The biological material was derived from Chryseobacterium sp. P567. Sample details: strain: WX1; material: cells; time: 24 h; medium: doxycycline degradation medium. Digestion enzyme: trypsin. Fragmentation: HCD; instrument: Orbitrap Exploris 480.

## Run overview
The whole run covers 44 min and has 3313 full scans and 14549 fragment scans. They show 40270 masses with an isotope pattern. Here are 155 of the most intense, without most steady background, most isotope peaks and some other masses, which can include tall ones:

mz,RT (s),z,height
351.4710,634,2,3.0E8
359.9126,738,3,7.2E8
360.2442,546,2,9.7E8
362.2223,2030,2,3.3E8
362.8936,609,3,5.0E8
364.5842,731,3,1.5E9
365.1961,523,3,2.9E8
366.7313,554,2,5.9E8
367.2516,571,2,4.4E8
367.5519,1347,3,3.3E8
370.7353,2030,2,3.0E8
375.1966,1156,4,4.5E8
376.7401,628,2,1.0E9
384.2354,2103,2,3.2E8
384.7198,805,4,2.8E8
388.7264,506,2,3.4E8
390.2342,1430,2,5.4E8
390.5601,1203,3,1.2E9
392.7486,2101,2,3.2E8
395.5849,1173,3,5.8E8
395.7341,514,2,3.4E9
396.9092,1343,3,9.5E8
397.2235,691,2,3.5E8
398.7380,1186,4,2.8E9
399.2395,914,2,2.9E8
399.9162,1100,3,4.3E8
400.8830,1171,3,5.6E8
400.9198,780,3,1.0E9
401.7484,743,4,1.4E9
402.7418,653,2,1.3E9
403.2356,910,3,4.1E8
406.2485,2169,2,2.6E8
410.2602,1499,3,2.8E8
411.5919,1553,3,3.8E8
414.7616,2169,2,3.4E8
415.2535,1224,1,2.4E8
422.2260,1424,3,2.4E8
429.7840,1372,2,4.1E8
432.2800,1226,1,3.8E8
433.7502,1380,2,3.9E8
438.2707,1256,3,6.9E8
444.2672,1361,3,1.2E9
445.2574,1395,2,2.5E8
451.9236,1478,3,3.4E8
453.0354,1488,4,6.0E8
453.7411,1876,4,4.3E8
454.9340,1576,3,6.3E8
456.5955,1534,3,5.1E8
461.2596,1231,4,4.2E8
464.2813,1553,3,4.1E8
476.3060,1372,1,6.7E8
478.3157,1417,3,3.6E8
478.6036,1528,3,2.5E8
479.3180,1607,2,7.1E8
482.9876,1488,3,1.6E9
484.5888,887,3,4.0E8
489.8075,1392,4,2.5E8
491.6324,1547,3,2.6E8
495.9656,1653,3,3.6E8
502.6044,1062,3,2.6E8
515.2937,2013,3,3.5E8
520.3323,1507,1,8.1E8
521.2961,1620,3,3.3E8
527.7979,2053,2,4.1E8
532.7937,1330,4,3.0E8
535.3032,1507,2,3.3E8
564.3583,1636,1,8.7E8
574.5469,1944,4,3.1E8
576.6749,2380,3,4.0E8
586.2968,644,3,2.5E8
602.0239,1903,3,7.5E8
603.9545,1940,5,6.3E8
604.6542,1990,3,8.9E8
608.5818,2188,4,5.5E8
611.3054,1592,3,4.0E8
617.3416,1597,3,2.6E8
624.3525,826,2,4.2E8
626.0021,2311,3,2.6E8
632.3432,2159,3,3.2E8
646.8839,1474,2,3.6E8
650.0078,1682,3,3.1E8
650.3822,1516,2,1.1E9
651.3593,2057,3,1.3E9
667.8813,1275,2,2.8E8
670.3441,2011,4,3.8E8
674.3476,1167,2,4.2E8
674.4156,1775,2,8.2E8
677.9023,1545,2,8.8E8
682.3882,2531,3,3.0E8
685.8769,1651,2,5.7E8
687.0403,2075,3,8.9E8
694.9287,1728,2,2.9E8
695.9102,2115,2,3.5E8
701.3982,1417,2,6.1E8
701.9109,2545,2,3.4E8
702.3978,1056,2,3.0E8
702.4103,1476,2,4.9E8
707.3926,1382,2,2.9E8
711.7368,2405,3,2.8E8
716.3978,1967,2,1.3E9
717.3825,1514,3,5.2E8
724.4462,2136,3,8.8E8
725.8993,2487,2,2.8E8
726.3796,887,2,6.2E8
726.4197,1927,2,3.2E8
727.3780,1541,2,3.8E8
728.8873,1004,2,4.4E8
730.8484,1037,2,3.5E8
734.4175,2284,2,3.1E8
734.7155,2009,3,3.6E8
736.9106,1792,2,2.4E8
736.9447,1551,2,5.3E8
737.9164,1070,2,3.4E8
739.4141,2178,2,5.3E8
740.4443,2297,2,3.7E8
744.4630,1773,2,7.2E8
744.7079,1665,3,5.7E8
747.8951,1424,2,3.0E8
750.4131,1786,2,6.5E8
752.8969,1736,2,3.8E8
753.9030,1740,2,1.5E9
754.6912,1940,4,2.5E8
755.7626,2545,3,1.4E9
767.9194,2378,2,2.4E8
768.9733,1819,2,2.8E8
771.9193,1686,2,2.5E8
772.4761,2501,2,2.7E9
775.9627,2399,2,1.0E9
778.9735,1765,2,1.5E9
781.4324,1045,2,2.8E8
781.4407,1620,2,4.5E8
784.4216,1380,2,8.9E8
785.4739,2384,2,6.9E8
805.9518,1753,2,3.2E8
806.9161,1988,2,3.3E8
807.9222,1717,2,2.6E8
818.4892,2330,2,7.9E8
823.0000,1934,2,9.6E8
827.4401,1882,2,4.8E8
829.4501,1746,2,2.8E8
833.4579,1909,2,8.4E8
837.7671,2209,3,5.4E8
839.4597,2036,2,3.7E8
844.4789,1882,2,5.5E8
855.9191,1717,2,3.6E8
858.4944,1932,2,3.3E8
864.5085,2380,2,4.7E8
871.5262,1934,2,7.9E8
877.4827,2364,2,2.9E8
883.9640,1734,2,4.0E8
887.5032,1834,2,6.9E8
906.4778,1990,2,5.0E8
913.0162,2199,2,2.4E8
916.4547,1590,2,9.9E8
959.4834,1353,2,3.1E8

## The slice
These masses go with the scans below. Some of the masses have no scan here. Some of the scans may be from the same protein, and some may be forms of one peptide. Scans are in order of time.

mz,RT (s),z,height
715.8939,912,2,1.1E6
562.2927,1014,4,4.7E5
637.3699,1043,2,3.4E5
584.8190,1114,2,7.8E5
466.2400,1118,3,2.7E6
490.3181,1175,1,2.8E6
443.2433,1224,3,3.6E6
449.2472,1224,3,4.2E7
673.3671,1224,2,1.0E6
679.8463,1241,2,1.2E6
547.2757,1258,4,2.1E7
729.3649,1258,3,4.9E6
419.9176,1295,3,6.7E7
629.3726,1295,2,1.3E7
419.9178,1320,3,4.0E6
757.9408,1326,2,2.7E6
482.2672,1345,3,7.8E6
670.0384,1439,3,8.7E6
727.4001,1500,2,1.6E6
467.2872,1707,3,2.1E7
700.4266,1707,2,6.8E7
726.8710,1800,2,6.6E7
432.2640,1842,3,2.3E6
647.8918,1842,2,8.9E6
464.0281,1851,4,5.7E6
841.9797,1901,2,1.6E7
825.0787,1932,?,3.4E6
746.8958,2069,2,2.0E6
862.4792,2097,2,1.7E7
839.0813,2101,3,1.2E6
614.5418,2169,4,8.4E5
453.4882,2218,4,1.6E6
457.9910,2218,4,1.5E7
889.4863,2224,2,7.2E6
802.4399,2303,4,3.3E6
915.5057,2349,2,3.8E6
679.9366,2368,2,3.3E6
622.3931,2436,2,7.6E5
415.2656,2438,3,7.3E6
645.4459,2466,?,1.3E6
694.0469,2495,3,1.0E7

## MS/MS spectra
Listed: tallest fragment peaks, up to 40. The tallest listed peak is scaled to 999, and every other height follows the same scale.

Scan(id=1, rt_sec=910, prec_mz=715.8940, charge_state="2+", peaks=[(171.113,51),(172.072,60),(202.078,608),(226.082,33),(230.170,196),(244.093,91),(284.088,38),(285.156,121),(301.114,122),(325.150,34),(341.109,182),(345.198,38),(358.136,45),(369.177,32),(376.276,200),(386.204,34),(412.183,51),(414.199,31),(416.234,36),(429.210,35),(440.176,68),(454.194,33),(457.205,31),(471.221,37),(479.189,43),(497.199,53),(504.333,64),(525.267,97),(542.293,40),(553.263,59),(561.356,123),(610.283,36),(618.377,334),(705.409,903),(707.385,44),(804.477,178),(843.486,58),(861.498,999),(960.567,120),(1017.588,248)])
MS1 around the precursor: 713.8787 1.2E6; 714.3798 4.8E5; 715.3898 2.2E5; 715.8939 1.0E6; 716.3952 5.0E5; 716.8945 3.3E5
Best hit: IGNEGVGVSGGQK[TMT6plex]
Probability: 99%
Not ruled out: -
Source protein: Peptidase domain-containing ABC transporter (EU348_20235, A0A411DSP6, Chryseobacterium indologenes)
Peak annotations:
171.113,b(2)
172.072,int(GN)
226.082,int(NE-H2O)
230.170,whole tag
244.093,int(NE)
285.156,b(3)
301.114,int(GNE)
358.136,int(GNEG)
376.276,y(1)
386.204,a(4)
414.199,b(4)
454.194,b(5)-NH3
471.221,b(5)
504.333,y(2)
553.263,b(6)-NH3
561.356,y(3)
610.283,b(7)-NH3
618.377,y(4)
705.409,y(5)
707.385,precursor-NH3++
804.477,y(6)
843.486,y(7)-H2O
861.498,y(7)
960.567,y(8)
1017.588,y(9)

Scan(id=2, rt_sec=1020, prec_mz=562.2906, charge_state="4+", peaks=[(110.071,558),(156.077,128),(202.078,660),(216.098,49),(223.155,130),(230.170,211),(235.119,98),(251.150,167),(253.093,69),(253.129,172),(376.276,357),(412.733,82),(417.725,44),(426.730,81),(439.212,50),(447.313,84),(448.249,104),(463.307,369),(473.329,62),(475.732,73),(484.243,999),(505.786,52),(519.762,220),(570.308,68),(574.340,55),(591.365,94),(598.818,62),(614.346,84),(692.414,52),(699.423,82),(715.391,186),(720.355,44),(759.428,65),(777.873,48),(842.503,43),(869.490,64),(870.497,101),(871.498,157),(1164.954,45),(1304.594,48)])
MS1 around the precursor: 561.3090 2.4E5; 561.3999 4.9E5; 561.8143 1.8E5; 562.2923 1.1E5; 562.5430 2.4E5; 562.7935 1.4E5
Best hit: HLGMVDK[TMT6plex]EGNEDTQSK[TMT6plex]
Probability: 99%
Not ruled out: -
Source protein: SRPBCC domain-containing protein (EG352_05905, A0A1Z3W1V2, Chryseobacterium indologenes)
Peak annotations:
110.071,imm H
223.155,a(2)
230.170,whole tag
251.150,b(2)
376.276,y(1)
439.212,b(4)
463.307,y(2)
505.786,b(7)++
570.308,b(8)++
574.340,y(3)-NH3
591.365,y(3)
598.818,b(9)++
692.414,y(4)
720.355,b(11)++
777.873,b(12)++

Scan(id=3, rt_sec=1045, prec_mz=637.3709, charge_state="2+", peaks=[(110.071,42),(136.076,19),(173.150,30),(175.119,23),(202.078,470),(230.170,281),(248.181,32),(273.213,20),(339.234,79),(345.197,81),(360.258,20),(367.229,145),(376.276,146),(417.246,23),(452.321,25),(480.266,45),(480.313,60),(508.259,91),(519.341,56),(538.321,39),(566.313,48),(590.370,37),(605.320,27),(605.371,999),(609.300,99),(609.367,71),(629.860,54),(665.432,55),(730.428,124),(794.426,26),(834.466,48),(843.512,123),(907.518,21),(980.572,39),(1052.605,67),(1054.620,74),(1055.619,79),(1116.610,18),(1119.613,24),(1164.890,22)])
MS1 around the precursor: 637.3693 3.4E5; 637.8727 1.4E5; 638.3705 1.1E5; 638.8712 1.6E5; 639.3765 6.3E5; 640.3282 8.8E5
Best hit: [TMT6plex]-HLGM[Oxidation]VDK[TMT6plex]
Probability: 95%
Not ruled out: -
Source protein: SRPBCC domain-containing protein (EG352_05905, A0A1Z3W1V2, Chryseobacterium indologenes)
Peak annotations:
110.071,imm H
230.170,whole tag
339.234,a(1)
367.229,b(1)
376.276,y(1)
452.321,a(2)
480.313,b(2)
590.370,y(3)
605.371,precursor-CH4SO++
730.428,y(5)-CH4SO
794.426,y(5)
834.466,b(6)-CH4SO
843.512,y(6)-CH4SO
907.518,y(6)

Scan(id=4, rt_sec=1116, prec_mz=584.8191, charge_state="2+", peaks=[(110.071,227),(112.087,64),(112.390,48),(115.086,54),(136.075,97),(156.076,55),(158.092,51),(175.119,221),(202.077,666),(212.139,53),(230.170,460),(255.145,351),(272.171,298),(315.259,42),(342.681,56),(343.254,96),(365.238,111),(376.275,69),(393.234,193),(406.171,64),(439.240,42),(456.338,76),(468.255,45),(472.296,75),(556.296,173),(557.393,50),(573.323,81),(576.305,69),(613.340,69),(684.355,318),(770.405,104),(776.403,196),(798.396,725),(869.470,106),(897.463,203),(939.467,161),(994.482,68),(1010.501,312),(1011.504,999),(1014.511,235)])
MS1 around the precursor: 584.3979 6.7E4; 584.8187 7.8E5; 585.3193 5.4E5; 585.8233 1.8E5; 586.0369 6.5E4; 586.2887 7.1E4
Best hit: [TMT6plex]-YYQNVPR
Probability: 99%
Not ruled out: -
Source protein: ABC transporter ATP-binding protein (EG352_10480, A0A1Z3W3U4, Chryseobacterium indologenes)
Peak annotations:
112.087,imm R-NH3
136.075,imm Y
158.092,y(1)-NH3
175.119,y(1)
230.170,whole tag
255.145,y(2)-NH3
272.171,y(2)
365.238,a(1)
393.234,b(1)
406.171,int(YQN)
468.255,y(4)-NH3
556.296,b(2)
576.305,precursor-NH3++
613.340,y(5)
684.355,b(3)
770.405,a(4)
776.403,y(6)
798.396,b(4)
869.470,a(5)
897.463,b(5)

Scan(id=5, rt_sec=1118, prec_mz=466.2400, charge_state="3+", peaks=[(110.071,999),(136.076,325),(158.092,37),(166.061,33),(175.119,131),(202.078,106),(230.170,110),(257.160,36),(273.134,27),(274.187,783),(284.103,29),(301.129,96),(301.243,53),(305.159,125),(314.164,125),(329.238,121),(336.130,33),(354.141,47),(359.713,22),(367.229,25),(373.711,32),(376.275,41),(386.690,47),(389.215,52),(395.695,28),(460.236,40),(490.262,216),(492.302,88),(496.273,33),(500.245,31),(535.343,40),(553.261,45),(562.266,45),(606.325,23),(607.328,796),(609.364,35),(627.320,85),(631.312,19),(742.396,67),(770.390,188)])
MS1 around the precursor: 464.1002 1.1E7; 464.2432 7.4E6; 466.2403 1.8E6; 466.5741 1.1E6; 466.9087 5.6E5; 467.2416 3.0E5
Best hit: [TMT6plex]-VYDYHTDVR
Probability: 99%
Not ruled out: -
Source protein: NAD(P)H-dependent oxidoreductase (EU348_08940, A0A411DLQ3, Chryseobacterium indologenes)
Peak annotations:
110.071,imm H
136.076,imm Y
158.092,y(1)-NH3
175.119,y(1)
230.170,whole tag
257.160,y(2)-NH3
273.134,int(YH-CO)
274.187,y(2)
301.129,int(YH)
301.243,a(1)
305.159,y(5)-H2O++
314.164,y(5)++
329.238,b(1)
336.130,int(HTD-H2O)
354.141,int(HTD)
386.690,y(6)-H2O++
389.215,y(3)
395.695,y(6)++
460.236,precursor-H2O+++
490.262,y(4)
492.302,b(2)
553.261,b(7)-H2O++
562.266,b(7)++
607.328,b(3)
627.320,y(5)
742.396,a(4)
770.390,b(4)

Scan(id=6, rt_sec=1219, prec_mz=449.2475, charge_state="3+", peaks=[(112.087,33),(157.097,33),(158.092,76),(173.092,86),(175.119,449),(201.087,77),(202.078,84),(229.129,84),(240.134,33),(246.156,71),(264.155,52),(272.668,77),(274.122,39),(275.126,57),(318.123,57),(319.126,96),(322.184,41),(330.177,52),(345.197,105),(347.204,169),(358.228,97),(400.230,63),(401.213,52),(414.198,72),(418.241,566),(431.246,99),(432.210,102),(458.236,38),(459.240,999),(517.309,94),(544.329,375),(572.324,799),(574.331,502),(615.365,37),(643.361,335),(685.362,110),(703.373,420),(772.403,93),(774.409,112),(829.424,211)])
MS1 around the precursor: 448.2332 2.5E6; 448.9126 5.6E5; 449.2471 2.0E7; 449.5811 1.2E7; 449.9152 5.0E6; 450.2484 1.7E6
Best hit: [TMT6plex]-DNIAEGVATAR
Probability: 99%
Not ruled out: -
Source protein: DUF937 domain-containing protein (EU348_08315, A0A411DLC9, Chryseobacterium indologenes)
Peak annotations:
112.087,imm R-NH3
157.097,int(GV)
158.092,y(1)-NH3
173.092,int(AT)
175.119,y(1)
201.087,int(AE)
229.129,y(2)-NH3
246.156,y(2)
330.177,y(3)-NH3
345.197,b(1)
347.204,y(3)
400.230,y(4)-H2O
401.213,y(4)-NH3
418.241,y(4)
431.246,a(2)
459.240,b(2)
517.309,y(5)
544.329,a(3)
572.324,b(3)
574.331,y(6)
615.365,a(4)
643.361,b(4)
685.362,y(7)-H2O
703.373,y(7)
772.403,b(5)
774.409,y(8)
829.424,b(6)

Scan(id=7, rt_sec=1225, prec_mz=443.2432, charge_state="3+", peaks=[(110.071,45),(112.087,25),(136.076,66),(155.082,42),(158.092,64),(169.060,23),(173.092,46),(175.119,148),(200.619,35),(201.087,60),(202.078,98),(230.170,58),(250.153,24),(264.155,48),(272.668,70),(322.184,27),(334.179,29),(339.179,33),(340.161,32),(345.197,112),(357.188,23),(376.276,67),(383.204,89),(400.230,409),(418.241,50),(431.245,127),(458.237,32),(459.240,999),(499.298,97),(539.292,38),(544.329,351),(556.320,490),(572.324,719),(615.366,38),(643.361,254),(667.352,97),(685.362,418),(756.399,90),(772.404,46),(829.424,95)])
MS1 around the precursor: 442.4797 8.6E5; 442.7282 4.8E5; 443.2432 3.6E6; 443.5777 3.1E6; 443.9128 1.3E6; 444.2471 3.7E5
Against scan 6, this peptide measures about 18.01 Da lighter. Recurring here: that scan's b(1), b(2), b(3), b(4), b(5), b(6) and y(1). Moved by the same mass: scan 6's y(4) to 400.230, y(5) to 499.298, y(6) to 556.320, y(7) to 685.362, y(8) to 756.399.
Best hit: [TMT6plex]-DNIAEGVAT[Dehydrated]AR
Probability: 85%
Not ruled out: -
Source protein: DUF937 domain-containing protein (EU348_08315, A0A411DLC9, Chryseobacterium indologenes)
Peak annotations:
112.087,imm R-NH3
155.082,int(AT[Dehydrated])
158.092,y(1)-NH3
173.092,int(AE-CO)
175.119,y(1)
200.619,y(4)++
201.087,int(AE)
230.170,whole tag
250.153,y(5)++
334.179,y(7)-H2O++
345.197,b(1)
383.204,y(4)-NH3
400.230,y(4)
431.245,a(2)
459.240,b(2)
499.298,y(5)
539.292,y(6)-NH3
544.329,a(3)
556.320,y(6)
572.324,b(3)
615.366,a(4)
643.361,b(4)
667.352,y(7)-H2O
685.362,y(7)
756.399,y(8)
772.404,b(5)
829.424,b(6)

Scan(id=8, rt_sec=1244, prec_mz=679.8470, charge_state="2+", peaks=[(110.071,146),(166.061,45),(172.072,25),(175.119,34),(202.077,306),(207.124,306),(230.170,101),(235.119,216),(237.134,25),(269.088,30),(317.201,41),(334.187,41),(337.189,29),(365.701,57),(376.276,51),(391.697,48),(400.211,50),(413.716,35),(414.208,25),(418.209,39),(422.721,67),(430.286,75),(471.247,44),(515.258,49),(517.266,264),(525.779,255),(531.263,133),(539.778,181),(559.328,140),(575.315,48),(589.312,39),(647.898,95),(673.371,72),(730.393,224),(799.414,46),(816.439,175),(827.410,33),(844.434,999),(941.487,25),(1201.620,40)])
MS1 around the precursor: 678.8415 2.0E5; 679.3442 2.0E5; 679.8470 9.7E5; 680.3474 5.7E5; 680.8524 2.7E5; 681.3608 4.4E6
Best hit: [TMT6plex]-SLENGNPHVY
Probability: 99%
Not ruled out: -
Source protein: Proline dehydrogenase (EU348_02660, A0A411DIB4, Chryseobacterium indologenes)
Peak annotations:
110.071,imm H
172.072,int(NG)
207.124,int(PH-CO)
230.170,whole tag
235.119,int(PH)
237.134,int(HV)
317.201,b(1)
334.187,int(PHV)
418.209,y(3)
430.286,b(2)
515.258,y(4)
531.263,b(8)-NH3++
539.778,b(8)++
559.328,b(3)
589.312,b(9)++
673.371,b(4)
730.393,b(5)
816.439,a(6)
827.410,b(6)-NH3
844.434,b(6)
941.487,b(7)

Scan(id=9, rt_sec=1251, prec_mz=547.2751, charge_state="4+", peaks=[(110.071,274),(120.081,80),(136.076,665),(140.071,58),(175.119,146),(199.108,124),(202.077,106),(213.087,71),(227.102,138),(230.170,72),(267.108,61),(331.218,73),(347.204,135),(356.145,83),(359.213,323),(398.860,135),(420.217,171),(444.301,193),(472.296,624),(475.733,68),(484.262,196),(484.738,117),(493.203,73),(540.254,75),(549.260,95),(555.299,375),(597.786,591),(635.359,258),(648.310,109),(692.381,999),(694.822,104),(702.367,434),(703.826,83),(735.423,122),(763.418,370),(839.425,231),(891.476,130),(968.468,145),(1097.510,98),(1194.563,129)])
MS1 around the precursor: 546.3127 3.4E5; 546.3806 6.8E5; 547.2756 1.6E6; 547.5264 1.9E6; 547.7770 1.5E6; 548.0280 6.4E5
Best hit: [TMT6plex]-EIYGAQTPEEHFAHTAR
Probability: 99%
Not ruled out: -
Source protein: NAD(P)H-dependent oxidoreductase (EU348_08940, A0A411DLQ3, Chryseobacterium indologenes)
Peak annotations:
110.071,imm H
120.081,imm F
136.076,imm Y
175.119,y(1)
199.108,int(TP)
227.102,int(PE)
230.170,whole tag
267.108,int(EH)
331.218,a(1)
347.204,y(3)
356.145,int(PEE)
359.213,b(1)
398.860,y(10)+++
420.217,y(7)++
444.301,a(2)
472.296,b(2)
475.733,y(8)-H2O++
484.262,y(4)
484.738,y(8)++
493.203,int(PEEH)
540.254,y(9)-H2O++
549.260,y(9)++
555.299,y(5)
597.786,y(10)++
635.359,b(3)
648.310,y(11)++
692.381,b(4)
702.367,y(6)
703.826,y(12)-NH3++
735.423,a(5)
763.418,b(5)
839.425,y(7)
891.476,b(6)
968.468,y(8)
1097.510,y(9)
1194.563,y(10)

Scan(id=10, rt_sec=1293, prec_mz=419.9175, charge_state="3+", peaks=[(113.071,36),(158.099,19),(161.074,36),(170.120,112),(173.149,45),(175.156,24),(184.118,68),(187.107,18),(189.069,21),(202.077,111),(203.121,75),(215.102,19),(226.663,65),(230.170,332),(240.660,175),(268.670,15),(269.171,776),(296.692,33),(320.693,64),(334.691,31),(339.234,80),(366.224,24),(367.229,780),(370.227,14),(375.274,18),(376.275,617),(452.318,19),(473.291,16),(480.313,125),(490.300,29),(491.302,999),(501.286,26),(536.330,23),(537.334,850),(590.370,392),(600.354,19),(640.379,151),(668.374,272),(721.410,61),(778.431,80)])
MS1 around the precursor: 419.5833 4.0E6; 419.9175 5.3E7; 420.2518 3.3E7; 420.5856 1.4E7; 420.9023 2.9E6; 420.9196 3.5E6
Relative to scan 3, this peptide measures about 16.00 Da lighter. The peaks in common include scan 3's b(1), b(2), y(1) and y(3). Moved by the same mass: that scan's y(5) to 778.431.
Best hit: [TMT6plex]-HLGMVDK[TMT6plex]
Probability: 99%
Not ruled out: -
Source protein: SRPBCC domain-containing protein (EG352_05905, A0A1Z3W1V2, Chryseobacterium indologenes)
Peak annotations:
161.074,int(GM-CO)
184.118,b(1)++
187.107,int(VD-CO)
189.069,int(GM)
215.102,int(VD)
230.170,whole tag
240.660,b(2)++
269.171,b(3)++
334.691,b(4)++
339.234,a(1)
367.229,b(1)
376.275,y(1)
452.318,a(2)
473.291,y(2)-H2O
480.313,b(2)
491.302,y(2)
537.334,b(3)
590.370,y(3)
640.379,a(4)
668.374,b(4)
721.410,y(4)
778.431,y(5)

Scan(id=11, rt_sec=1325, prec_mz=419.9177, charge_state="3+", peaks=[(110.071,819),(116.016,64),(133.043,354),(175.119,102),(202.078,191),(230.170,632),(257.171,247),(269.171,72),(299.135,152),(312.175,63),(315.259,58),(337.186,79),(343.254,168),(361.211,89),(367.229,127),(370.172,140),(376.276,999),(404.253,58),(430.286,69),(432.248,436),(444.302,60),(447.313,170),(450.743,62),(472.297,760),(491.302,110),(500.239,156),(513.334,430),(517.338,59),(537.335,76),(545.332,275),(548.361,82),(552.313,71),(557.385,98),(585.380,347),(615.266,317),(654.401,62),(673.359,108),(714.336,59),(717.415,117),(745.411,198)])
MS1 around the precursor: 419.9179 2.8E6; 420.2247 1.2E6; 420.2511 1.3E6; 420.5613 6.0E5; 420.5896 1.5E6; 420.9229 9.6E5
Same precursor as scan 10. Shared peaks include scan 10's b(1), b(3), b(3)++, y(1) and y(2).
Best hit: [TMT6plex]-HLGMVDK[TMT6plex]
Probability: 80%
Not ruled out: -
Source protein: SRPBCC domain-containing protein (EG352_05905, A0A1Z3W1V2, Chryseobacterium indologenes), if the peptide is right
Peak annotations:
110.071,imm H
230.170,whole tag
269.171,b(3)++
361.211,y(4)++
367.229,b(1)
376.276,y(1)
491.302,y(2)
537.335,b(3)

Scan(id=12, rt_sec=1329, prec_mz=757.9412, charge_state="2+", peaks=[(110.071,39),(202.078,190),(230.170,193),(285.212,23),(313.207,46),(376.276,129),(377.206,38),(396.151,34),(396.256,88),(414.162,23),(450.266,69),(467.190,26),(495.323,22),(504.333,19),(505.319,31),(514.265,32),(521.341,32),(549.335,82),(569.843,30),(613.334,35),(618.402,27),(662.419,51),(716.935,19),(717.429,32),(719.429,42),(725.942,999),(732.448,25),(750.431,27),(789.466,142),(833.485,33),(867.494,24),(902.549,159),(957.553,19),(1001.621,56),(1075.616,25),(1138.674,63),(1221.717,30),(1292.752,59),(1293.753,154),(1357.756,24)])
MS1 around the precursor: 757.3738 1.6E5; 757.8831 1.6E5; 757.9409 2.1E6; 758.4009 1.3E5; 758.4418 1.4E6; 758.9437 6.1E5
Best hit: [TMT6plex]-M[Oxidation]HVIGNLEK[TMT6plex]
Probability: 99%
Not ruled out: -
Source protein: Isoprenyl transferase (EG352_13235, A0A1Z3W5E1, Chryseobacterium indologenes)
Peak annotations:
110.071,imm H
230.170,whole tag
376.276,y(1)
377.206,b(1)
450.266,b(2)-CH4SO
505.319,y(2)
514.265,b(2)
549.335,b(3)-CH4SO
569.843,y(8)++
613.334,b(3)
618.402,y(3)
662.419,b(4)-CH4SO
725.942,precursor-CH4SO++
732.448,y(4)
789.466,y(5)
833.485,b(6)-CH4SO
902.549,y(6)
1001.621,y(7)
1075.616,b(8)-CH4SO
1138.674,y(8)

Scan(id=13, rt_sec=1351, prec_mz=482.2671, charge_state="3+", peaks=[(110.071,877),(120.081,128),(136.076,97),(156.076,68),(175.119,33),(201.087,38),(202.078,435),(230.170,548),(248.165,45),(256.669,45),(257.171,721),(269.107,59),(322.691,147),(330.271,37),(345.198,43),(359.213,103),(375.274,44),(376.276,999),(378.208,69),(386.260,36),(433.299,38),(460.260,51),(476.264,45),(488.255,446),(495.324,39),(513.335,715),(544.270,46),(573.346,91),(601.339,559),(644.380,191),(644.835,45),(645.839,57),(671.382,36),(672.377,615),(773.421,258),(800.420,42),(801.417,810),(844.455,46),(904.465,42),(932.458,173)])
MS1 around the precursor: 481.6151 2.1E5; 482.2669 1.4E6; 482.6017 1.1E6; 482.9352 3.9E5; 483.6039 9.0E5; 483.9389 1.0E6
Best hit: [TMT6plex]-EELAEMHK[TMT6plex]
Probability: 99%
Not ruled out: -
Source protein: Arsenate reductase (AOB46_05415, A0A0N0IXK7, Chryseobacterium indologenes)
Peak annotations:
110.071,imm H
201.087,int(AE)
230.170,whole tag
257.171,y(2)++
269.107,int(MH)
322.691,y(3)++
359.213,b(1)
376.276,y(1)
378.208,y(4)-H2O++
460.260,a(2)
476.264,precursor-H2O+++
488.255,b(2)
495.324,y(2)-H2O
513.335,y(2)
573.346,a(3)
601.339,b(3)
644.380,y(3)
672.377,b(4)
773.421,y(4)
801.417,b(5)
844.455,y(5)
904.465,a(6)
932.458,b(6)

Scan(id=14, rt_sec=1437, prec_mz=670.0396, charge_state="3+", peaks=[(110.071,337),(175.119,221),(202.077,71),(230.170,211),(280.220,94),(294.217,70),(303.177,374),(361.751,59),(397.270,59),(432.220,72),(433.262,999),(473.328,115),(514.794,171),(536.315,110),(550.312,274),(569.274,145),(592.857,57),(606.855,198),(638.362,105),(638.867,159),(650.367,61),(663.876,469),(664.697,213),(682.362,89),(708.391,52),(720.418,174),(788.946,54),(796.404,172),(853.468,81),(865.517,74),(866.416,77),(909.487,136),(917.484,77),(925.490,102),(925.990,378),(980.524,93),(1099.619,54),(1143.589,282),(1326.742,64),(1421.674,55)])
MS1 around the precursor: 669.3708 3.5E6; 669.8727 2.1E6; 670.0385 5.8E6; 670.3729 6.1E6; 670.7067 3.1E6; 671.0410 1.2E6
Best hit: [TMT6plex]-K[TMT6plex]YDYALNLHEQR
Probability: 99%
Not ruled out: -
Source protein: M14 family zinc carboxypeptidase (QX233_09455, A0AAJ1R423, Chryseobacterium gambrini)
Peak annotations:
110.071,imm H
175.119,y(1)
230.170,whole tag
294.217,b(1)++
303.177,y(2)
432.220,y(3)
433.262,b(3)++
514.794,b(4)++
550.312,b(5)++
569.274,y(4)
606.855,b(6)++
663.876,b(7)++
682.362,y(5)
720.418,b(8)++
788.946,b(9)++
796.404,y(6)
853.468,b(10)++
865.517,b(3)
909.487,y(7)
980.524,y(8)
1099.619,b(5)
1143.589,y(9)
1326.742,b(7)
1421.674,y(11)

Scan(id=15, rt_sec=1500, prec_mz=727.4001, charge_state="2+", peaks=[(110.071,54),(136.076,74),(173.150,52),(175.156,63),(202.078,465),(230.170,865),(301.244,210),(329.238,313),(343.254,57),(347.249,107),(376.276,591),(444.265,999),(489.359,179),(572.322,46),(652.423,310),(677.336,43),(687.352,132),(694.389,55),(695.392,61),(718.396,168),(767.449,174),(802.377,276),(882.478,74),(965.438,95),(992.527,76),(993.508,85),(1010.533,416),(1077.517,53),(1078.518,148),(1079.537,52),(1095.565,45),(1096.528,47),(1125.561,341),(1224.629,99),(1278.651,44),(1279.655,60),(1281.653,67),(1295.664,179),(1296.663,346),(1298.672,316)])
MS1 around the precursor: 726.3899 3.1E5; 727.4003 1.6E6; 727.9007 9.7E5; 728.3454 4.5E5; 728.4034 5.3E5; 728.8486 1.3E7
Best hit: [TMT6plex]-VN[Deamidated]QDDYIK[TMT6plex]
Probability: 99%
Not ruled out: -
Source protein: DoxX family protein (EU348_16055, A0A411DQI3, Chryseobacterium indologenes)
Peak annotations:
136.076,imm Y
230.170,whole tag
301.244,a(1)
329.238,b(1)
376.276,y(1)
444.265,b(2)
489.359,y(2)
572.322,b(3)
652.423,y(3)
687.352,b(4)
718.396,precursor-H2O++
767.449,y(4)
802.377,b(5)
882.478,y(5)
965.438,b(6)
992.527,y(6)-H2O
993.508,y(6)-NH3
1010.533,y(6)
1078.518,b(7)
1125.561,y(7)

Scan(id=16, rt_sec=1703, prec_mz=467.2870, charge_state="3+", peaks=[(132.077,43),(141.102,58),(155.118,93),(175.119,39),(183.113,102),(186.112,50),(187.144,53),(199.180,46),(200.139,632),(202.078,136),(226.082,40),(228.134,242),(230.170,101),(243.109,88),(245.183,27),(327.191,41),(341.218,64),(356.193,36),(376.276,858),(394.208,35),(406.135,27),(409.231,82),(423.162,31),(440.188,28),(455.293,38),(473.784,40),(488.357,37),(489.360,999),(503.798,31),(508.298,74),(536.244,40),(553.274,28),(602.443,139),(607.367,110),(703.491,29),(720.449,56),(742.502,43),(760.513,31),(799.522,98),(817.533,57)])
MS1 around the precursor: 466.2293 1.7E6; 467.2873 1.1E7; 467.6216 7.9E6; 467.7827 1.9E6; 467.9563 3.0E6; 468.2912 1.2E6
Best hit: NIINQGGTILK[TMT6plex]
Probability: 99%
Not ruled out: -
Source protein: ATP-dependent 6-phosphofructokinase (pfkA, A0A411DKE8, Chryseobacterium indologenes)
Peak annotations:
200.139,a(2)
228.134,b(2)
230.170,whole tag
243.109,int(NQ)
245.183,y(2)++
341.218,b(3)
356.193,int(INQ)
376.276,y(1)
489.360,y(2)
602.443,y(3)
703.491,y(4)
742.502,y(5)-H2O
760.513,y(5)
799.522,y(6)-H2O
817.533,y(6)

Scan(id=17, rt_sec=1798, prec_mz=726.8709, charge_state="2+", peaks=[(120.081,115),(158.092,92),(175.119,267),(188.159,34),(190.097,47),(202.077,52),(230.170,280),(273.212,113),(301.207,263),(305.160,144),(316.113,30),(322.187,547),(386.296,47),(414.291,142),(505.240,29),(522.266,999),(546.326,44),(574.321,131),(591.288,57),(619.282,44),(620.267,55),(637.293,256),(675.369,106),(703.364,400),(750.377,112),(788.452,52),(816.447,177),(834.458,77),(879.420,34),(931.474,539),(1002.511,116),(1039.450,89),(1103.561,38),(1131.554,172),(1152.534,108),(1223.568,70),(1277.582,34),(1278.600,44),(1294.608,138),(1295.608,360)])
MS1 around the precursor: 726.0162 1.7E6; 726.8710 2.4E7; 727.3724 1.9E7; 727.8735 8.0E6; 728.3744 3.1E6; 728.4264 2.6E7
Best hit: [TMT6plex]-ALC[Carbamidomethyl]EIN[Deamidated]AEFR
Probability: 99%
Not ruled out: -
Source protein: Small ribosomal subunit protein uS9 (rpsI, A0A1Z3W564, Chryseobacterium indologenes)
Peak annotations:
120.081,imm F
158.092,y(1)-NH3
175.119,y(1)
230.170,whole tag
273.212,a(1)
301.207,b(1)
305.160,y(2)-NH3
316.113,int(N[Deamidated]AE)
322.187,y(2)
386.296,a(2)
414.291,b(2)
505.240,y(4)-NH3
522.266,y(4)
546.326,a(3)
574.321,b(3)
619.282,y(5)-H2O
620.267,y(5)-NH3
637.293,y(5)
675.369,a(4)
703.364,b(4)
750.377,y(6)
788.452,a(5)
816.447,b(5)
879.420,y(7)
931.474,b(6)
1002.511,b(7)
1039.450,y(8)
1103.561,a(8)
1131.554,b(8)
1152.534,y(9)

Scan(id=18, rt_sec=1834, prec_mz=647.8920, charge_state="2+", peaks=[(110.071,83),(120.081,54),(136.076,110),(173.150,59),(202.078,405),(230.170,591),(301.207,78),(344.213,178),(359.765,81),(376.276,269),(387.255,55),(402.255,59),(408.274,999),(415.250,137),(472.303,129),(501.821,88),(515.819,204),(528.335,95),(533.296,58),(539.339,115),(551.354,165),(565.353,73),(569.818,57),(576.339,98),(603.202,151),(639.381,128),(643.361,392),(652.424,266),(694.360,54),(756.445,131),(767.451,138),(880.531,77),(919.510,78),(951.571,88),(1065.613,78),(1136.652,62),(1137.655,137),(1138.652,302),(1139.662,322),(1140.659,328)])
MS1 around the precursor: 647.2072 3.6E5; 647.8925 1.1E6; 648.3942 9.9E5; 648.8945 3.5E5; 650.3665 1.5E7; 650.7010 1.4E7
Best hit: [TMT6plex]-NALDLYK[TMT6plex]
Probability: 95%
Not ruled out: -
Source protein: Histidine kinase (EU348_21810, A0A411DTK4, Chryseobacterium indologenes)
Peak annotations:
136.076,imm Y
230.170,whole tag
344.213,b(1)
376.276,y(1)
387.255,a(2)
415.250,b(2)
528.335,b(3)
539.339,y(2)
639.381,precursor-NH3++
643.361,b(4)
652.424,y(3)
756.445,b(5)
767.451,y(4)
880.531,y(5)
919.510,b(6)
951.571,y(6)

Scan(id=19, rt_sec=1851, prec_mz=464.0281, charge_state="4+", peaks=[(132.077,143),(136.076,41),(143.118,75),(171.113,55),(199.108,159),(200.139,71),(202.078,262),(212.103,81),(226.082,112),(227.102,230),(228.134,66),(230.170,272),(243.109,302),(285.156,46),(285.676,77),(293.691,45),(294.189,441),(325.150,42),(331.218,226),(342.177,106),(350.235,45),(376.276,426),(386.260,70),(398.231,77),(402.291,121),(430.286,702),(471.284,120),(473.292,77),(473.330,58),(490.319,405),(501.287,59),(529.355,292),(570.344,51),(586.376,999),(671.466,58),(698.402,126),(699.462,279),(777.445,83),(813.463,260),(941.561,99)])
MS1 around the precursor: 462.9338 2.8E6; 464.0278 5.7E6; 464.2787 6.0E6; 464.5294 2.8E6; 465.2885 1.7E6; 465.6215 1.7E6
Best hit: [TMT6plex]-TVVGLNQVPQ[Deamidated]PNK[TMT6plex]
Probability: 95%
Not ruled out: -
Source protein: Histidine kinase (EU348_21810, A0A411DTK4, Chryseobacterium indologenes)
Peak annotations:
143.118,int(GL-CO)
171.113,int(GL)
199.108,int(PQ[Deamidated]-CO)
200.139,int(LN-CO)
212.103,int(PN)
227.102,int(PQ[Deamidated])
228.134,int(LN)
230.170,whole tag
243.109,int(NQ)
285.156,int(GLN)
285.676,y(3)-NH3++
294.189,y(3)++
331.218,b(1)
342.177,int(NQV)
376.276,y(1)
402.291,a(2)
430.286,b(2)
473.292,y(2)-NH3
490.319,y(2)
529.355,b(3)
570.344,y(3)-NH3
586.376,b(4)
671.466,a(5)
698.402,y(4)-H2O
699.462,b(5)
813.463,y(5)
941.561,b(7)

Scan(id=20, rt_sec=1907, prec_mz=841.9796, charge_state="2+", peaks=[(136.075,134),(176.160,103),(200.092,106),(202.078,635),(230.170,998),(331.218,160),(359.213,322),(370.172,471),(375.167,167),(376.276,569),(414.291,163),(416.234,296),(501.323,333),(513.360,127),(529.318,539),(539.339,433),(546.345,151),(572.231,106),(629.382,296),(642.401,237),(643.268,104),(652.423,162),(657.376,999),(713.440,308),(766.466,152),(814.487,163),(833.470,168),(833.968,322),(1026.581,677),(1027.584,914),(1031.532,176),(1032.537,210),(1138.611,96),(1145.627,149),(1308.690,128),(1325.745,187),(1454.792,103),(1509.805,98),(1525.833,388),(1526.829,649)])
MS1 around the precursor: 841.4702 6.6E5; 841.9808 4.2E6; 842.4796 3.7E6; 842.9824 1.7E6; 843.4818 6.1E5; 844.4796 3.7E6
Best hit: [TMT6plex]-EGLQPYNIYK[TMT6plex]
Probability: 85%
Not ruled out: [TMT6plex]-EGLQPYNLYK[TMT6plex] (15%)
Source protein: Phosphate ABC transporter substrate-binding protein (EU348_01940, A0A411DHZ2, Chryseobacterium indologenes)
Peak annotations (best match):
136.075,imm Y
230.170,whole tag
331.218,a(1)
359.213,b(1)
375.167,int(PYN)
376.276,y(1)
416.234,b(2)
501.323,a(3)
529.318,b(3)
539.339,y(2)
629.382,a(4)
652.423,y(3)
657.376,b(4)
766.466,y(4)
833.470,precursor-NH3++
833.968,precursor-NH3++ M+1
1026.581,y(6)
1031.532,b(7)
1032.537,b(7) M+1

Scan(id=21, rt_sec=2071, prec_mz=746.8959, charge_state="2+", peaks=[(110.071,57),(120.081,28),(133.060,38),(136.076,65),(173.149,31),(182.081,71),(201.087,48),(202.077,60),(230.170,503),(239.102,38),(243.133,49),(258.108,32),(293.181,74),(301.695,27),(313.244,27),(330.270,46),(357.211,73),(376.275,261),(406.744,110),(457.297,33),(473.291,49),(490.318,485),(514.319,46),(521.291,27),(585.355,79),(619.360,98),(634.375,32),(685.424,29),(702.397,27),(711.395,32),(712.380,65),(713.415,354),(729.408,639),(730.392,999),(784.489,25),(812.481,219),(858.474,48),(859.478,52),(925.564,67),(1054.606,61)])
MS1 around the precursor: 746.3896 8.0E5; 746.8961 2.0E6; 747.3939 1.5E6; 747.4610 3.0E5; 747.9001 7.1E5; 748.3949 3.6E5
Best hit: [TMT6plex]-AGVGAQVLEAEGY
Probability: 99%
Not ruled out: -
Source protein: DUF937 domain-containing protein (EU348_08315, A0A411DLC9, Chryseobacterium indologenes)
Peak annotations:
136.076,imm Y
182.081,y(1)
230.170,whole tag
239.102,y(2)
258.108,int(AEG)
457.297,b(3)
514.319,b(4)
585.355,b(5)
713.415,b(6)
784.489,a(7)
812.481,b(7)
925.564,b(8)
1054.606,b(9)

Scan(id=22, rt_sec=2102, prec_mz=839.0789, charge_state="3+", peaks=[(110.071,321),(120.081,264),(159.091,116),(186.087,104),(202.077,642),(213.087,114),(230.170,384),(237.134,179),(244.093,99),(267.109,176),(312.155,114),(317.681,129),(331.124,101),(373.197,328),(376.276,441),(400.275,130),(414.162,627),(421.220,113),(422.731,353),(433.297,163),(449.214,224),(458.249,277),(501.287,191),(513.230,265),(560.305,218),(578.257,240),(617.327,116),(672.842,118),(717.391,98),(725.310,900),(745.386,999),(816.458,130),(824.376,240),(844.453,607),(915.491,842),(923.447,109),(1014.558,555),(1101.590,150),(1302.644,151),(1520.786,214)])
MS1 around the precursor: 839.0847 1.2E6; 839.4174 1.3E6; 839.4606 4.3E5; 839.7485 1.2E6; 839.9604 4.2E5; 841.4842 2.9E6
Best hit: [TMT6plex]-GIC[Carbamidomethyl]GQVAVSNETFVVPDVHEE
Probability: 99%
Not ruled out: -
Source protein: GAF domain-containing protein (EU348_16355, A0A411DQM6, Chryseobacterium indologenes)
Peak annotations:
110.071,imm H
120.081,imm F
186.087,int(GQ)
213.087,int(PD)
230.170,whole tag
237.134,int(VH)
244.093,int(NE)
267.109,int(HE)
312.155,int(VPD)
331.124,int(SNE)
400.275,b(2)
414.162,y(3)
449.214,int(PDVH)
513.230,y(4)
560.305,b(3)
578.257,int(PDVHE)
617.327,b(4)
717.391,a(5)
725.310,y(6)
745.386,b(5)
816.458,a(6)
824.376,y(7)
844.453,b(6)
915.491,b(7)
923.447,y(8)
1014.558,b(8)
1101.590,b(9)

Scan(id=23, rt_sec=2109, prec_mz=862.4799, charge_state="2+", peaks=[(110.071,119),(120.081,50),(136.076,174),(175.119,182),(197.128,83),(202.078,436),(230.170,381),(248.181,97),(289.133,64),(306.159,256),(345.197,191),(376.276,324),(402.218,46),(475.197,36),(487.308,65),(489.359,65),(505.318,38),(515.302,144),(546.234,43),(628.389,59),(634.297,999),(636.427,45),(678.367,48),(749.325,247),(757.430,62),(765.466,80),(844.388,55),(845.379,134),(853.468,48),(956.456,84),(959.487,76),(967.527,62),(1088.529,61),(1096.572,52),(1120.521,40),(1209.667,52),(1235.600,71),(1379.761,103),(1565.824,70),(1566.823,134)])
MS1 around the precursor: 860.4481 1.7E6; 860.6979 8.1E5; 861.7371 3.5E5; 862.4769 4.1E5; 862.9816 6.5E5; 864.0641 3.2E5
Best hit: [TMT6plex]-DGIIESDEFIK[TMT6plex]
Probability: 99%
Not ruled out: -
Source protein: ABC transporter ATP-binding protein (EG352_10480, A0A1Z3W3U4, Chryseobacterium indologenes)
Peak annotations:
120.081,imm F
230.170,whole tag
345.197,b(1)
376.276,y(1)
402.218,b(2)
487.308,a(3)
489.359,y(2)
515.302,b(3)
628.389,b(4)
636.427,y(3)
757.430,b(5)
765.466,y(4)
853.468,precursor-H2O++
959.487,b(7)
967.527,y(6)
1088.529,b(8)
1096.572,y(7)
1209.667,y(8)
1235.600,b(9)
1379.761,y(10)

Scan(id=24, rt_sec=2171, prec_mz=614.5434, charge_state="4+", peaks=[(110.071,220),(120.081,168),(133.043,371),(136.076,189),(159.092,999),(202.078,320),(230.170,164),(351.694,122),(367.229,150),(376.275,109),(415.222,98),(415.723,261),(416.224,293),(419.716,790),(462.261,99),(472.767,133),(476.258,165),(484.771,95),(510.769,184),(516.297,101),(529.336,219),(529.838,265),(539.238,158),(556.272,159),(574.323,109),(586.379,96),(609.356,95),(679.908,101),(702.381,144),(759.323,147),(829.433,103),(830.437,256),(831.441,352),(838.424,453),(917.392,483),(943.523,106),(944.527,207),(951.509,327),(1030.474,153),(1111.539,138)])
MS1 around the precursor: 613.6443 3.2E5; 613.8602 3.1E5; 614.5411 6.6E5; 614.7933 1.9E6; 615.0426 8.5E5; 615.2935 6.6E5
Best hit: [TMT6plex]-HLEGGDLC[Carbamidomethyl]WQIGTGYFGC[Carbamidomethyl]R
Probability: 99%
Not ruled out: -
Source protein: Glutamate synthase (AOB46_16215, A0A0N1KRS4, Chryseobacterium indologenes)
Peak annotations:
110.071,imm H
120.081,imm F
133.043,imm C(cam)
136.076,imm Y
159.092,imm W
230.170,whole tag
367.229,b(1)
419.716,b(6)++
476.258,b(7)++
539.238,y(4)
556.272,b(8)++
609.356,b(3)
759.323,y(6)
838.424,b(6)
917.392,y(8)
951.509,b(7)
1030.474,y(9)
1111.539,b(8)

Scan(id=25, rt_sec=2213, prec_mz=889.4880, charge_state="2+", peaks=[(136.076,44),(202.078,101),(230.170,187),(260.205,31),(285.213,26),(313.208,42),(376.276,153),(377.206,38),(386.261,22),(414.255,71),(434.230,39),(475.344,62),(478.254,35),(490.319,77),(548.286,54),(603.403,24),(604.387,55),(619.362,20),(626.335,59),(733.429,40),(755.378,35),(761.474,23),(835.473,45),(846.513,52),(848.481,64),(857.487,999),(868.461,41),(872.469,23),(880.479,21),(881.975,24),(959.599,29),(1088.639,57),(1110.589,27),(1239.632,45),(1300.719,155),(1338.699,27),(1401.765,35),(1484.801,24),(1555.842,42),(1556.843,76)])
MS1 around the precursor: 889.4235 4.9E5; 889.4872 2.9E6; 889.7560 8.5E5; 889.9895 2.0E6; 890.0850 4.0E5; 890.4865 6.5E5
Best hit: [TMT6plex]-M[Oxidation]TPDEILEEVK[TMT6plex]
Probability: 99%
Not ruled out: -
Source protein: NADH-quinone oxidoreductase subunit F (AOB46_18555, A0A0N0IUK7, Chryseobacterium indologenes)
Peak annotations:
230.170,whole tag
376.276,y(1)
377.206,b(1)
414.255,b(2)-CH4SO
475.344,y(2)
478.254,b(2)
604.387,y(3)
626.335,b(4)-CH4SO
733.429,y(4)
755.378,b(5)-CH4SO
846.513,y(5)
857.487,precursor-CH4SO++
868.461,b(6)-CH4SO
880.479,precursor-H2O++
959.599,y(6)
1088.639,y(7)
1110.589,b(8)-CH4SO
1239.632,b(9)-CH4SO
1300.719,y(9)
1338.699,b(10)-CH4SO
1401.765,y(10)

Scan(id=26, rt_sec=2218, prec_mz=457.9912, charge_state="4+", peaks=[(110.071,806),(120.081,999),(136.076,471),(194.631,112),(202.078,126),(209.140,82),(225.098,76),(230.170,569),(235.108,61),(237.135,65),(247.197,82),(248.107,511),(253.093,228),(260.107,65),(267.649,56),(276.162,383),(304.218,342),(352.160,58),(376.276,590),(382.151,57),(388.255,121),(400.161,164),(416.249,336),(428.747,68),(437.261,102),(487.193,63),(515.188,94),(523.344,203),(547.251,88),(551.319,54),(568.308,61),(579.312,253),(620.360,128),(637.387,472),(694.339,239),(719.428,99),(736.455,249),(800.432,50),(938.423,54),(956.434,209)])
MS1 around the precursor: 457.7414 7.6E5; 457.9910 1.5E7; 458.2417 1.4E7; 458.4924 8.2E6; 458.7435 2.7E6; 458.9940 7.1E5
Best hit: [TMT6plex]-WYDFDHVNFK[TMT6plex]
Probability: 99%
Not ruled out: -
Source protein: DUF937 domain-containing protein (EU348_08315, A0A411DLC9, Chryseobacterium indologenes)
Peak annotations:
110.071,imm H
120.081,imm F
136.076,imm Y
209.140,int(HV-CO)
225.098,int(DH-CO)
230.170,whole tag
237.135,int(HV)
253.093,int(DH)
352.160,int(DHV)
376.276,y(1)
388.255,a(1)
400.161,int(FDH)
416.249,b(1)
428.747,y(5)-NH3++
437.261,y(5)++
515.188,int(DFDH)
523.344,y(2)
547.251,b(6)++
551.319,a(2)
568.308,y(7)++
579.312,b(2)
620.360,y(3)-NH3
637.387,y(3)
694.339,b(3)
719.428,y(4)-NH3
736.455,y(4)
938.423,b(5)-H2O
956.434,b(5)

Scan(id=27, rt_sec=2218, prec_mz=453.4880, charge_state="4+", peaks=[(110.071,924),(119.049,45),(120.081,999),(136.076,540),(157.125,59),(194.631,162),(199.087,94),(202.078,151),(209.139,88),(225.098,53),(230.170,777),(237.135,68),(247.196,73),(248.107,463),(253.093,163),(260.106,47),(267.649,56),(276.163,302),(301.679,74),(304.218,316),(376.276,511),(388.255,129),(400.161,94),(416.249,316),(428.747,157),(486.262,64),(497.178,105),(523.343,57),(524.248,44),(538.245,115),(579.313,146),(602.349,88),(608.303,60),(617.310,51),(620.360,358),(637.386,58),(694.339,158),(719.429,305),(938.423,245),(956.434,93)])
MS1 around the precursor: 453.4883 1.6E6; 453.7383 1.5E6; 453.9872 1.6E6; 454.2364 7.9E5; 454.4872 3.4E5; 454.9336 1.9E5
Compared with scan 26, the neutral mass is about 18.01 Da lighter. Recurring here: that scan's b(1), b(2), b(3), y(1), y(2) and y(3). Moved by the same mass, divided by the ion's charge: scan 26's b(5) to 938.423, b(6)++ to 538.245.
Best hit: [TMT6plex]-WYDFD[Dehydrated]HVNFK[TMT6plex]
Probability: 85%
Not ruled out: -
Source protein: DUF937 domain-containing protein (EU348_08315, A0A411DLC9, Chryseobacterium indologenes)
Peak annotations:
110.071,imm H
120.081,imm F
136.076,imm Y
209.139,int(HV-CO)
230.170,whole tag
237.135,int(HV)
376.276,y(1)
388.255,a(1)
416.249,b(1)
428.747,y(5)-NH3++
497.178,int(DFD[Dehydrated]H)
523.343,y(2)
538.245,b(6)++
579.313,b(2)
608.303,y(8)-NH3++
620.360,y(3)-NH3
637.386,y(3)
694.339,b(3)
719.429,y(4)-NH3
938.423,b(5)

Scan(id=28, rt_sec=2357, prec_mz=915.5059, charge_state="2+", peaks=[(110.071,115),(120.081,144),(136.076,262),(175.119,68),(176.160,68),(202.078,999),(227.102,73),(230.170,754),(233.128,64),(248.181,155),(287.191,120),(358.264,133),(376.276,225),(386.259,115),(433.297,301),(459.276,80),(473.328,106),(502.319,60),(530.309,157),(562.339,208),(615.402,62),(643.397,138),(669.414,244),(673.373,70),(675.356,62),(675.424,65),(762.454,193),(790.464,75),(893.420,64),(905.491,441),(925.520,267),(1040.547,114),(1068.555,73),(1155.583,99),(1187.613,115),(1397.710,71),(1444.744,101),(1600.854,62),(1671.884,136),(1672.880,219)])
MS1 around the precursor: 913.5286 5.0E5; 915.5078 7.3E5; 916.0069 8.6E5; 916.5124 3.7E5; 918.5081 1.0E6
Best hit: [TMT6plex]-GVGSIFDYSIEGK[TMT6plex]
Probability: 99%
Not ruled out: -
Source protein: Proline dehydrogenase (EU348_02660, A0A411DIB4, Chryseobacterium indologenes)
Peak annotations:
120.081,imm F
136.076,imm Y
230.170,whole tag
287.191,b(1)
358.264,a(2)
376.276,y(1)
386.259,b(2)
433.297,y(2)
502.319,a(4)
530.309,b(4)
562.339,y(3)
615.402,a(5)
643.397,b(5)
675.424,y(4)
762.454,y(5)
790.464,b(6)
905.491,b(7)
925.520,y(6)
1040.547,y(7)
1068.555,b(8)
1155.583,b(9)
1187.613,y(8)
1397.710,b(11)
1444.744,y(11)

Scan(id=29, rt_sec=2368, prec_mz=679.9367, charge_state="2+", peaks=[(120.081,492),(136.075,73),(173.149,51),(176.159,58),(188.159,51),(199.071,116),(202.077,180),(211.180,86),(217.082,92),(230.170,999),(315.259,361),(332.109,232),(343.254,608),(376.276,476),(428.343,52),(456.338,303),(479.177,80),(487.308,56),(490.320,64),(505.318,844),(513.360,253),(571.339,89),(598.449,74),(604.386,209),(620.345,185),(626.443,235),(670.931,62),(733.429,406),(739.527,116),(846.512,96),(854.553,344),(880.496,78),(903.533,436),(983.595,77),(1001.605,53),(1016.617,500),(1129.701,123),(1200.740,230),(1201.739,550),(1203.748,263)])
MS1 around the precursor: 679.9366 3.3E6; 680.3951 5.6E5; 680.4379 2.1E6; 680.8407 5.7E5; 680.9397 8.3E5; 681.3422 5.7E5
Best hit: [TMT6plex]-IIGILDEK[TMT6plex]
Probability: 99%
Not ruled out: -
Source protein: ABC transporter ATP-binding protein (EG352_10480, A0A1Z3W3U4, Chryseobacterium indologenes)
Peak annotations:
230.170,whole tag
315.259,a(1)
343.254,b(1)
376.276,y(1)
428.343,a(2)
456.338,b(2)
487.308,y(2)-H2O
505.318,y(2)
513.360,b(3)
598.449,a(4)
620.345,y(3)
626.443,b(4)
670.931,precursor-H2O++
733.429,y(4)
739.527,b(5)
846.512,y(5)
854.553,b(6)
903.533,y(6)
983.595,b(7)
1016.617,y(7)

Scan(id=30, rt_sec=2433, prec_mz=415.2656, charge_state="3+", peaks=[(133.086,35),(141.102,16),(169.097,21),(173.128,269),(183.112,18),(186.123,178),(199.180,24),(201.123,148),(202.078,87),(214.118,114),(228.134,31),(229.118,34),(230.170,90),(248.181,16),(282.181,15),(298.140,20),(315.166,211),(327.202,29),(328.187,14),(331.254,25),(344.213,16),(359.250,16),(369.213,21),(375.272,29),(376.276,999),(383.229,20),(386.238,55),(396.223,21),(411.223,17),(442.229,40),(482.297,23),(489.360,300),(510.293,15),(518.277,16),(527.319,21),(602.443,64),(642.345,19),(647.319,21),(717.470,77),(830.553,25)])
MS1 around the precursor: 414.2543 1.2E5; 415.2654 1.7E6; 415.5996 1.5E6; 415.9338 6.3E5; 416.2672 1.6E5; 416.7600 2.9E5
Best hit: SLNVIDLIK[TMT6plex]
Probability: 99%
Not ruled out: -
Source protein: DUF937 domain-containing protein (EU348_08315, A0A411DLC9, Chryseobacterium indologenes)
Peak annotations:
173.128,a(2)
183.112,b(2)-H2O
186.123,int(NV-CO)
201.123,b(2)
214.118,int(NV)
228.134,int(LN)
229.118,int(ID)
230.170,whole tag
298.140,b(3)-NH3
315.166,b(3)
327.202,int(LNV)
328.187,int(VID)
359.250,y(1)-NH3
376.276,y(1)
396.223,b(4)-H2O
442.229,int(NVID)
489.360,y(2)
510.293,b(5)-NH3
527.319,b(5)
602.443,y(3)
642.345,b(6)
717.470,y(4)
830.553,y(5)

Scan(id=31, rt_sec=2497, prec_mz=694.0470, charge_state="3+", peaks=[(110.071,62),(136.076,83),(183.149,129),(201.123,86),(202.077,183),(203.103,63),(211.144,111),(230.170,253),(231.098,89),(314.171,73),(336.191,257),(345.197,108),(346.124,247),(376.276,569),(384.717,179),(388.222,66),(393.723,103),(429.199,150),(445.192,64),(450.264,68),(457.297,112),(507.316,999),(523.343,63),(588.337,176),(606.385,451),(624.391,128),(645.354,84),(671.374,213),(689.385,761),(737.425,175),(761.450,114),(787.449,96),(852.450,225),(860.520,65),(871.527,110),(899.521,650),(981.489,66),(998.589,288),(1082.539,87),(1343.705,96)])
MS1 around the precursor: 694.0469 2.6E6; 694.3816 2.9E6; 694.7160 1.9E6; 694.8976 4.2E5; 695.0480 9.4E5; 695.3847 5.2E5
Best hit: [TMT6plex]-LNMTPIVTEDMVMK[TMT6plex]
Probability: 99%
Not ruled out: -
Source protein: alanine dehydrogenase (EU348_16090, A0A411DQH6, Chryseobacterium indologenes)
Peak annotations:
183.149,int(PI-CO)
201.123,int(VT)
203.103,int(TE-CO)
211.144,int(PI)
230.170,whole tag
231.098,int(TE)
346.124,int(TED)
376.276,y(1)
445.192,int(VTED)
457.297,b(2)
507.316,y(2)
588.337,b(3)
606.385,y(3)
671.374,b(4)-H2O
689.385,b(4)
737.425,y(4)
852.450,y(5)
871.527,a(6)
899.521,b(6)
981.489,y(6)
998.589,b(7)
1082.539,y(7)
1343.705,b(10)

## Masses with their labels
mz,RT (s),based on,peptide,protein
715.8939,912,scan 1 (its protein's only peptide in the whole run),IGNEGVGVSGGQK[TMT6plex],Peptidase domain-containing ABC transporter (A0A411DSP6) (rests on one peptide)
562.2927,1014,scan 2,HLGMVDK[TMT6plex]EGNEDTQSK[TMT6plex],SRPBCC domain-containing protein (A0A1Z3W1V2)
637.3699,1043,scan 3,[TMT6plex]-HLGM[Oxidation]VDK[TMT6plex],SRPBCC domain-containing protein (A0A1Z3W1V2)
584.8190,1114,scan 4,[TMT6plex]-YYQNVPR,ABC transporter ATP-binding protein (A0A1Z3W3U4)
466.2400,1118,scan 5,[TMT6plex]-VYDYHTDVR,NAD(P)H-dependent oxidoreductase (A0A411DLQ3)
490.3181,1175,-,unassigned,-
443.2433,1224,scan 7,[TMT6plex]-DNIAEGVAT[Dehydrated]AR,DUF937 domain-containing protein (A0A411DLC9)
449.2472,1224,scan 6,[TMT6plex]-DNIAEGVATAR,DUF937 domain-containing protein (A0A411DLC9)
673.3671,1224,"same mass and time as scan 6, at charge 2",[TMT6plex]-DNIAEGVATAR,DUF937 domain-containing protein (A0A411DLC9)
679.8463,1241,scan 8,[TMT6plex]-SLENGNPHVY,Proline dehydrogenase (A0A411DIB4)
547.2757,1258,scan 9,[TMT6plex]-EIYGAQTPEEHFAHTAR,NAD(P)H-dependent oxidoreductase (A0A411DLQ3)
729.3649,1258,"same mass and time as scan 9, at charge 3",[TMT6plex]-EIYGAQTPEEHFAHTAR,NAD(P)H-dependent oxidoreductase (A0A411DLQ3)
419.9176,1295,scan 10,[TMT6plex]-HLGMVDK[TMT6plex],SRPBCC domain-containing protein (A0A1Z3W1V2)
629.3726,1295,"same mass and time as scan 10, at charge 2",[TMT6plex]-HLGMVDK[TMT6plex],SRPBCC domain-containing protein (A0A1Z3W1V2)
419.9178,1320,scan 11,[TMT6plex]-HLGMVDK[TMT6plex] (uncertain),"SRPBCC domain-containing protein (A0A1Z3W1V2), if the peptide is right"
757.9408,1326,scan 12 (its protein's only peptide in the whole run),[TMT6plex]-M[Oxidation]HVIGNLEK[TMT6plex],Isoprenyl transferase (A0A1Z3W5E1) (rests on one peptide)
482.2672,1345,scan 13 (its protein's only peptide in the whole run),[TMT6plex]-EELAEMHK[TMT6plex],Arsenate reductase (A0A0N0IXK7) (rests on one peptide)
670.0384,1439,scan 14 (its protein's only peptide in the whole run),[TMT6plex]-K[TMT6plex]YDYALNLHEQR,M14 family zinc carboxypeptidase (A0AAJ1R423) (rests on one peptide)
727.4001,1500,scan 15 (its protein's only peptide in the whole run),[TMT6plex]-VN[Deamidated]QDDYIK[TMT6plex],DoxX family protein (A0A411DQI3) (rests on one peptide)
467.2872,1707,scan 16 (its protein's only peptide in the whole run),NIINQGGTILK[TMT6plex],pfkA (rests on one peptide)
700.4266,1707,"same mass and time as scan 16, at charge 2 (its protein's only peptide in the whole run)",NIINQGGTILK[TMT6plex],pfkA (rests on one peptide)
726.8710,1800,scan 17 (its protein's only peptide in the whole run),[TMT6plex]-ALC[Carbamidomethyl]EIN[Deamidated]AEFR,rpsI (rests on one peptide)
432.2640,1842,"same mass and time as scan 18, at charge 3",[TMT6plex]-NALDLYK[TMT6plex],Histidine kinase (A0A411DTK4)
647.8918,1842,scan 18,[TMT6plex]-NALDLYK[TMT6plex],Histidine kinase (A0A411DTK4)
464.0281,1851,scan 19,[TMT6plex]-TVVGLNQVPQ[Deamidated]PNK[TMT6plex],Histidine kinase (A0A411DTK4)
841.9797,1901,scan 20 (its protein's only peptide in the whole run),[TMT6plex]-EGLQPYNIYK[TMT6plex],Phosphate ABC transporter substrate-binding protein (A0A411DHZ2) (rests on one peptide)
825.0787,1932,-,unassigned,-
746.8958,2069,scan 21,[TMT6plex]-AGVGAQVLEAEGY,DUF937 domain-containing protein (A0A411DLC9)
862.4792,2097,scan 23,[TMT6plex]-DGIIESDEFIK[TMT6plex],ABC transporter ATP-binding protein (A0A1Z3W3U4)
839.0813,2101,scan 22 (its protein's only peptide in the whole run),[TMT6plex]-GIC[Carbamidomethyl]GQVAVSNETFVVPDVHEE,GAF domain-containing protein (A0A411DQM6) (rests on one peptide)
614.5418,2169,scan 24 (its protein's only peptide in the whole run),[TMT6plex]-HLEGGDLC[Carbamidomethyl]WQIGTGYFGC[Carbamidomethyl]R,Glutamate synthase (A0A0N1KRS4) (rests on one peptide)
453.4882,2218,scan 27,[TMT6plex]-WYDFD[Dehydrated]HVNFK[TMT6plex],DUF937 domain-containing protein (A0A411DLC9)
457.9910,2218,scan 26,[TMT6plex]-WYDFDHVNFK[TMT6plex],DUF937 domain-containing protein (A0A411DLC9)
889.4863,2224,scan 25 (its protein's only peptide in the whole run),[TMT6plex]-M[Oxidation]TPDEILEEVK[TMT6plex],NADH-quinone oxidoreductase subunit F (A0A0N0IUK7) (rests on one peptide)
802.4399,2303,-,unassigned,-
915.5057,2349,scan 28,[TMT6plex]-GVGSIFDYSIEGK[TMT6plex],Proline dehydrogenase (A0A411DIB4)
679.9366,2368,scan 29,[TMT6plex]-IIGILDEK[TMT6plex],ABC transporter ATP-binding protein (A0A1Z3W3U4)
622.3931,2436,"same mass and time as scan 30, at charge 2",SLNVIDLIK[TMT6plex],DUF937 domain-containing protein (A0A411DLC9)
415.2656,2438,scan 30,SLNVIDLIK[TMT6plex],DUF937 domain-containing protein (A0A411DLC9)
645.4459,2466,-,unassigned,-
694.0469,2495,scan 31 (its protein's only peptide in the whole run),[TMT6plex]-LNMTPIVTEDMVMK[TMT6plex],alanine dehydrogenase (A0A411DQH6) (rests on one peptide)

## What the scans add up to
- Scans 2, 3 and 10: 2 peptides of SRPBCC domain-containing protein (EG352_05905, A0A1Z3W1V2, Chryseobacterium indologenes). These scans cover residues 77-92 of its 152 residues. Scan 11 may belong here too.
- Scans 4, 23 and 29: 3 peptides of ABC transporter ATP-binding protein (EG352_10480, A0A1Z3W3U4, Chryseobacterium indologenes). These scans cover residues 50-57, 109-115 and 215-225 of its 229 residues.
- Scans 5 and 9: 2 peptides of NAD(P)H-dependent oxidoreductase (EU348_08940, A0A411DLQ3, Chryseobacterium indologenes). These scans cover residues 93-101 and 117-133 of its 210 residues.
- Scans 6, 7, 21, 26, 27 and 30: 4 peptides of DUF937 domain-containing protein (EU348_08315, A0A411DLC9, Chryseobacterium indologenes). These scans cover residues 2-10, 189-199, 331-340 and 403-415 of its 443 residues.
- Scans 8 and 28: 2 peptides of Proline dehydrogenase (EU348_02660, A0A411DIB4, Chryseobacterium indologenes). These scans cover residues 85-97 and 311-320 of its 388 residues.
- Scans 18 and 19: 2 peptides of Histidine kinase (EU348_21810, A0A411DTK4, Chryseobacterium indologenes). These scans cover residues 162-174 and 219-225 of its 378 residues.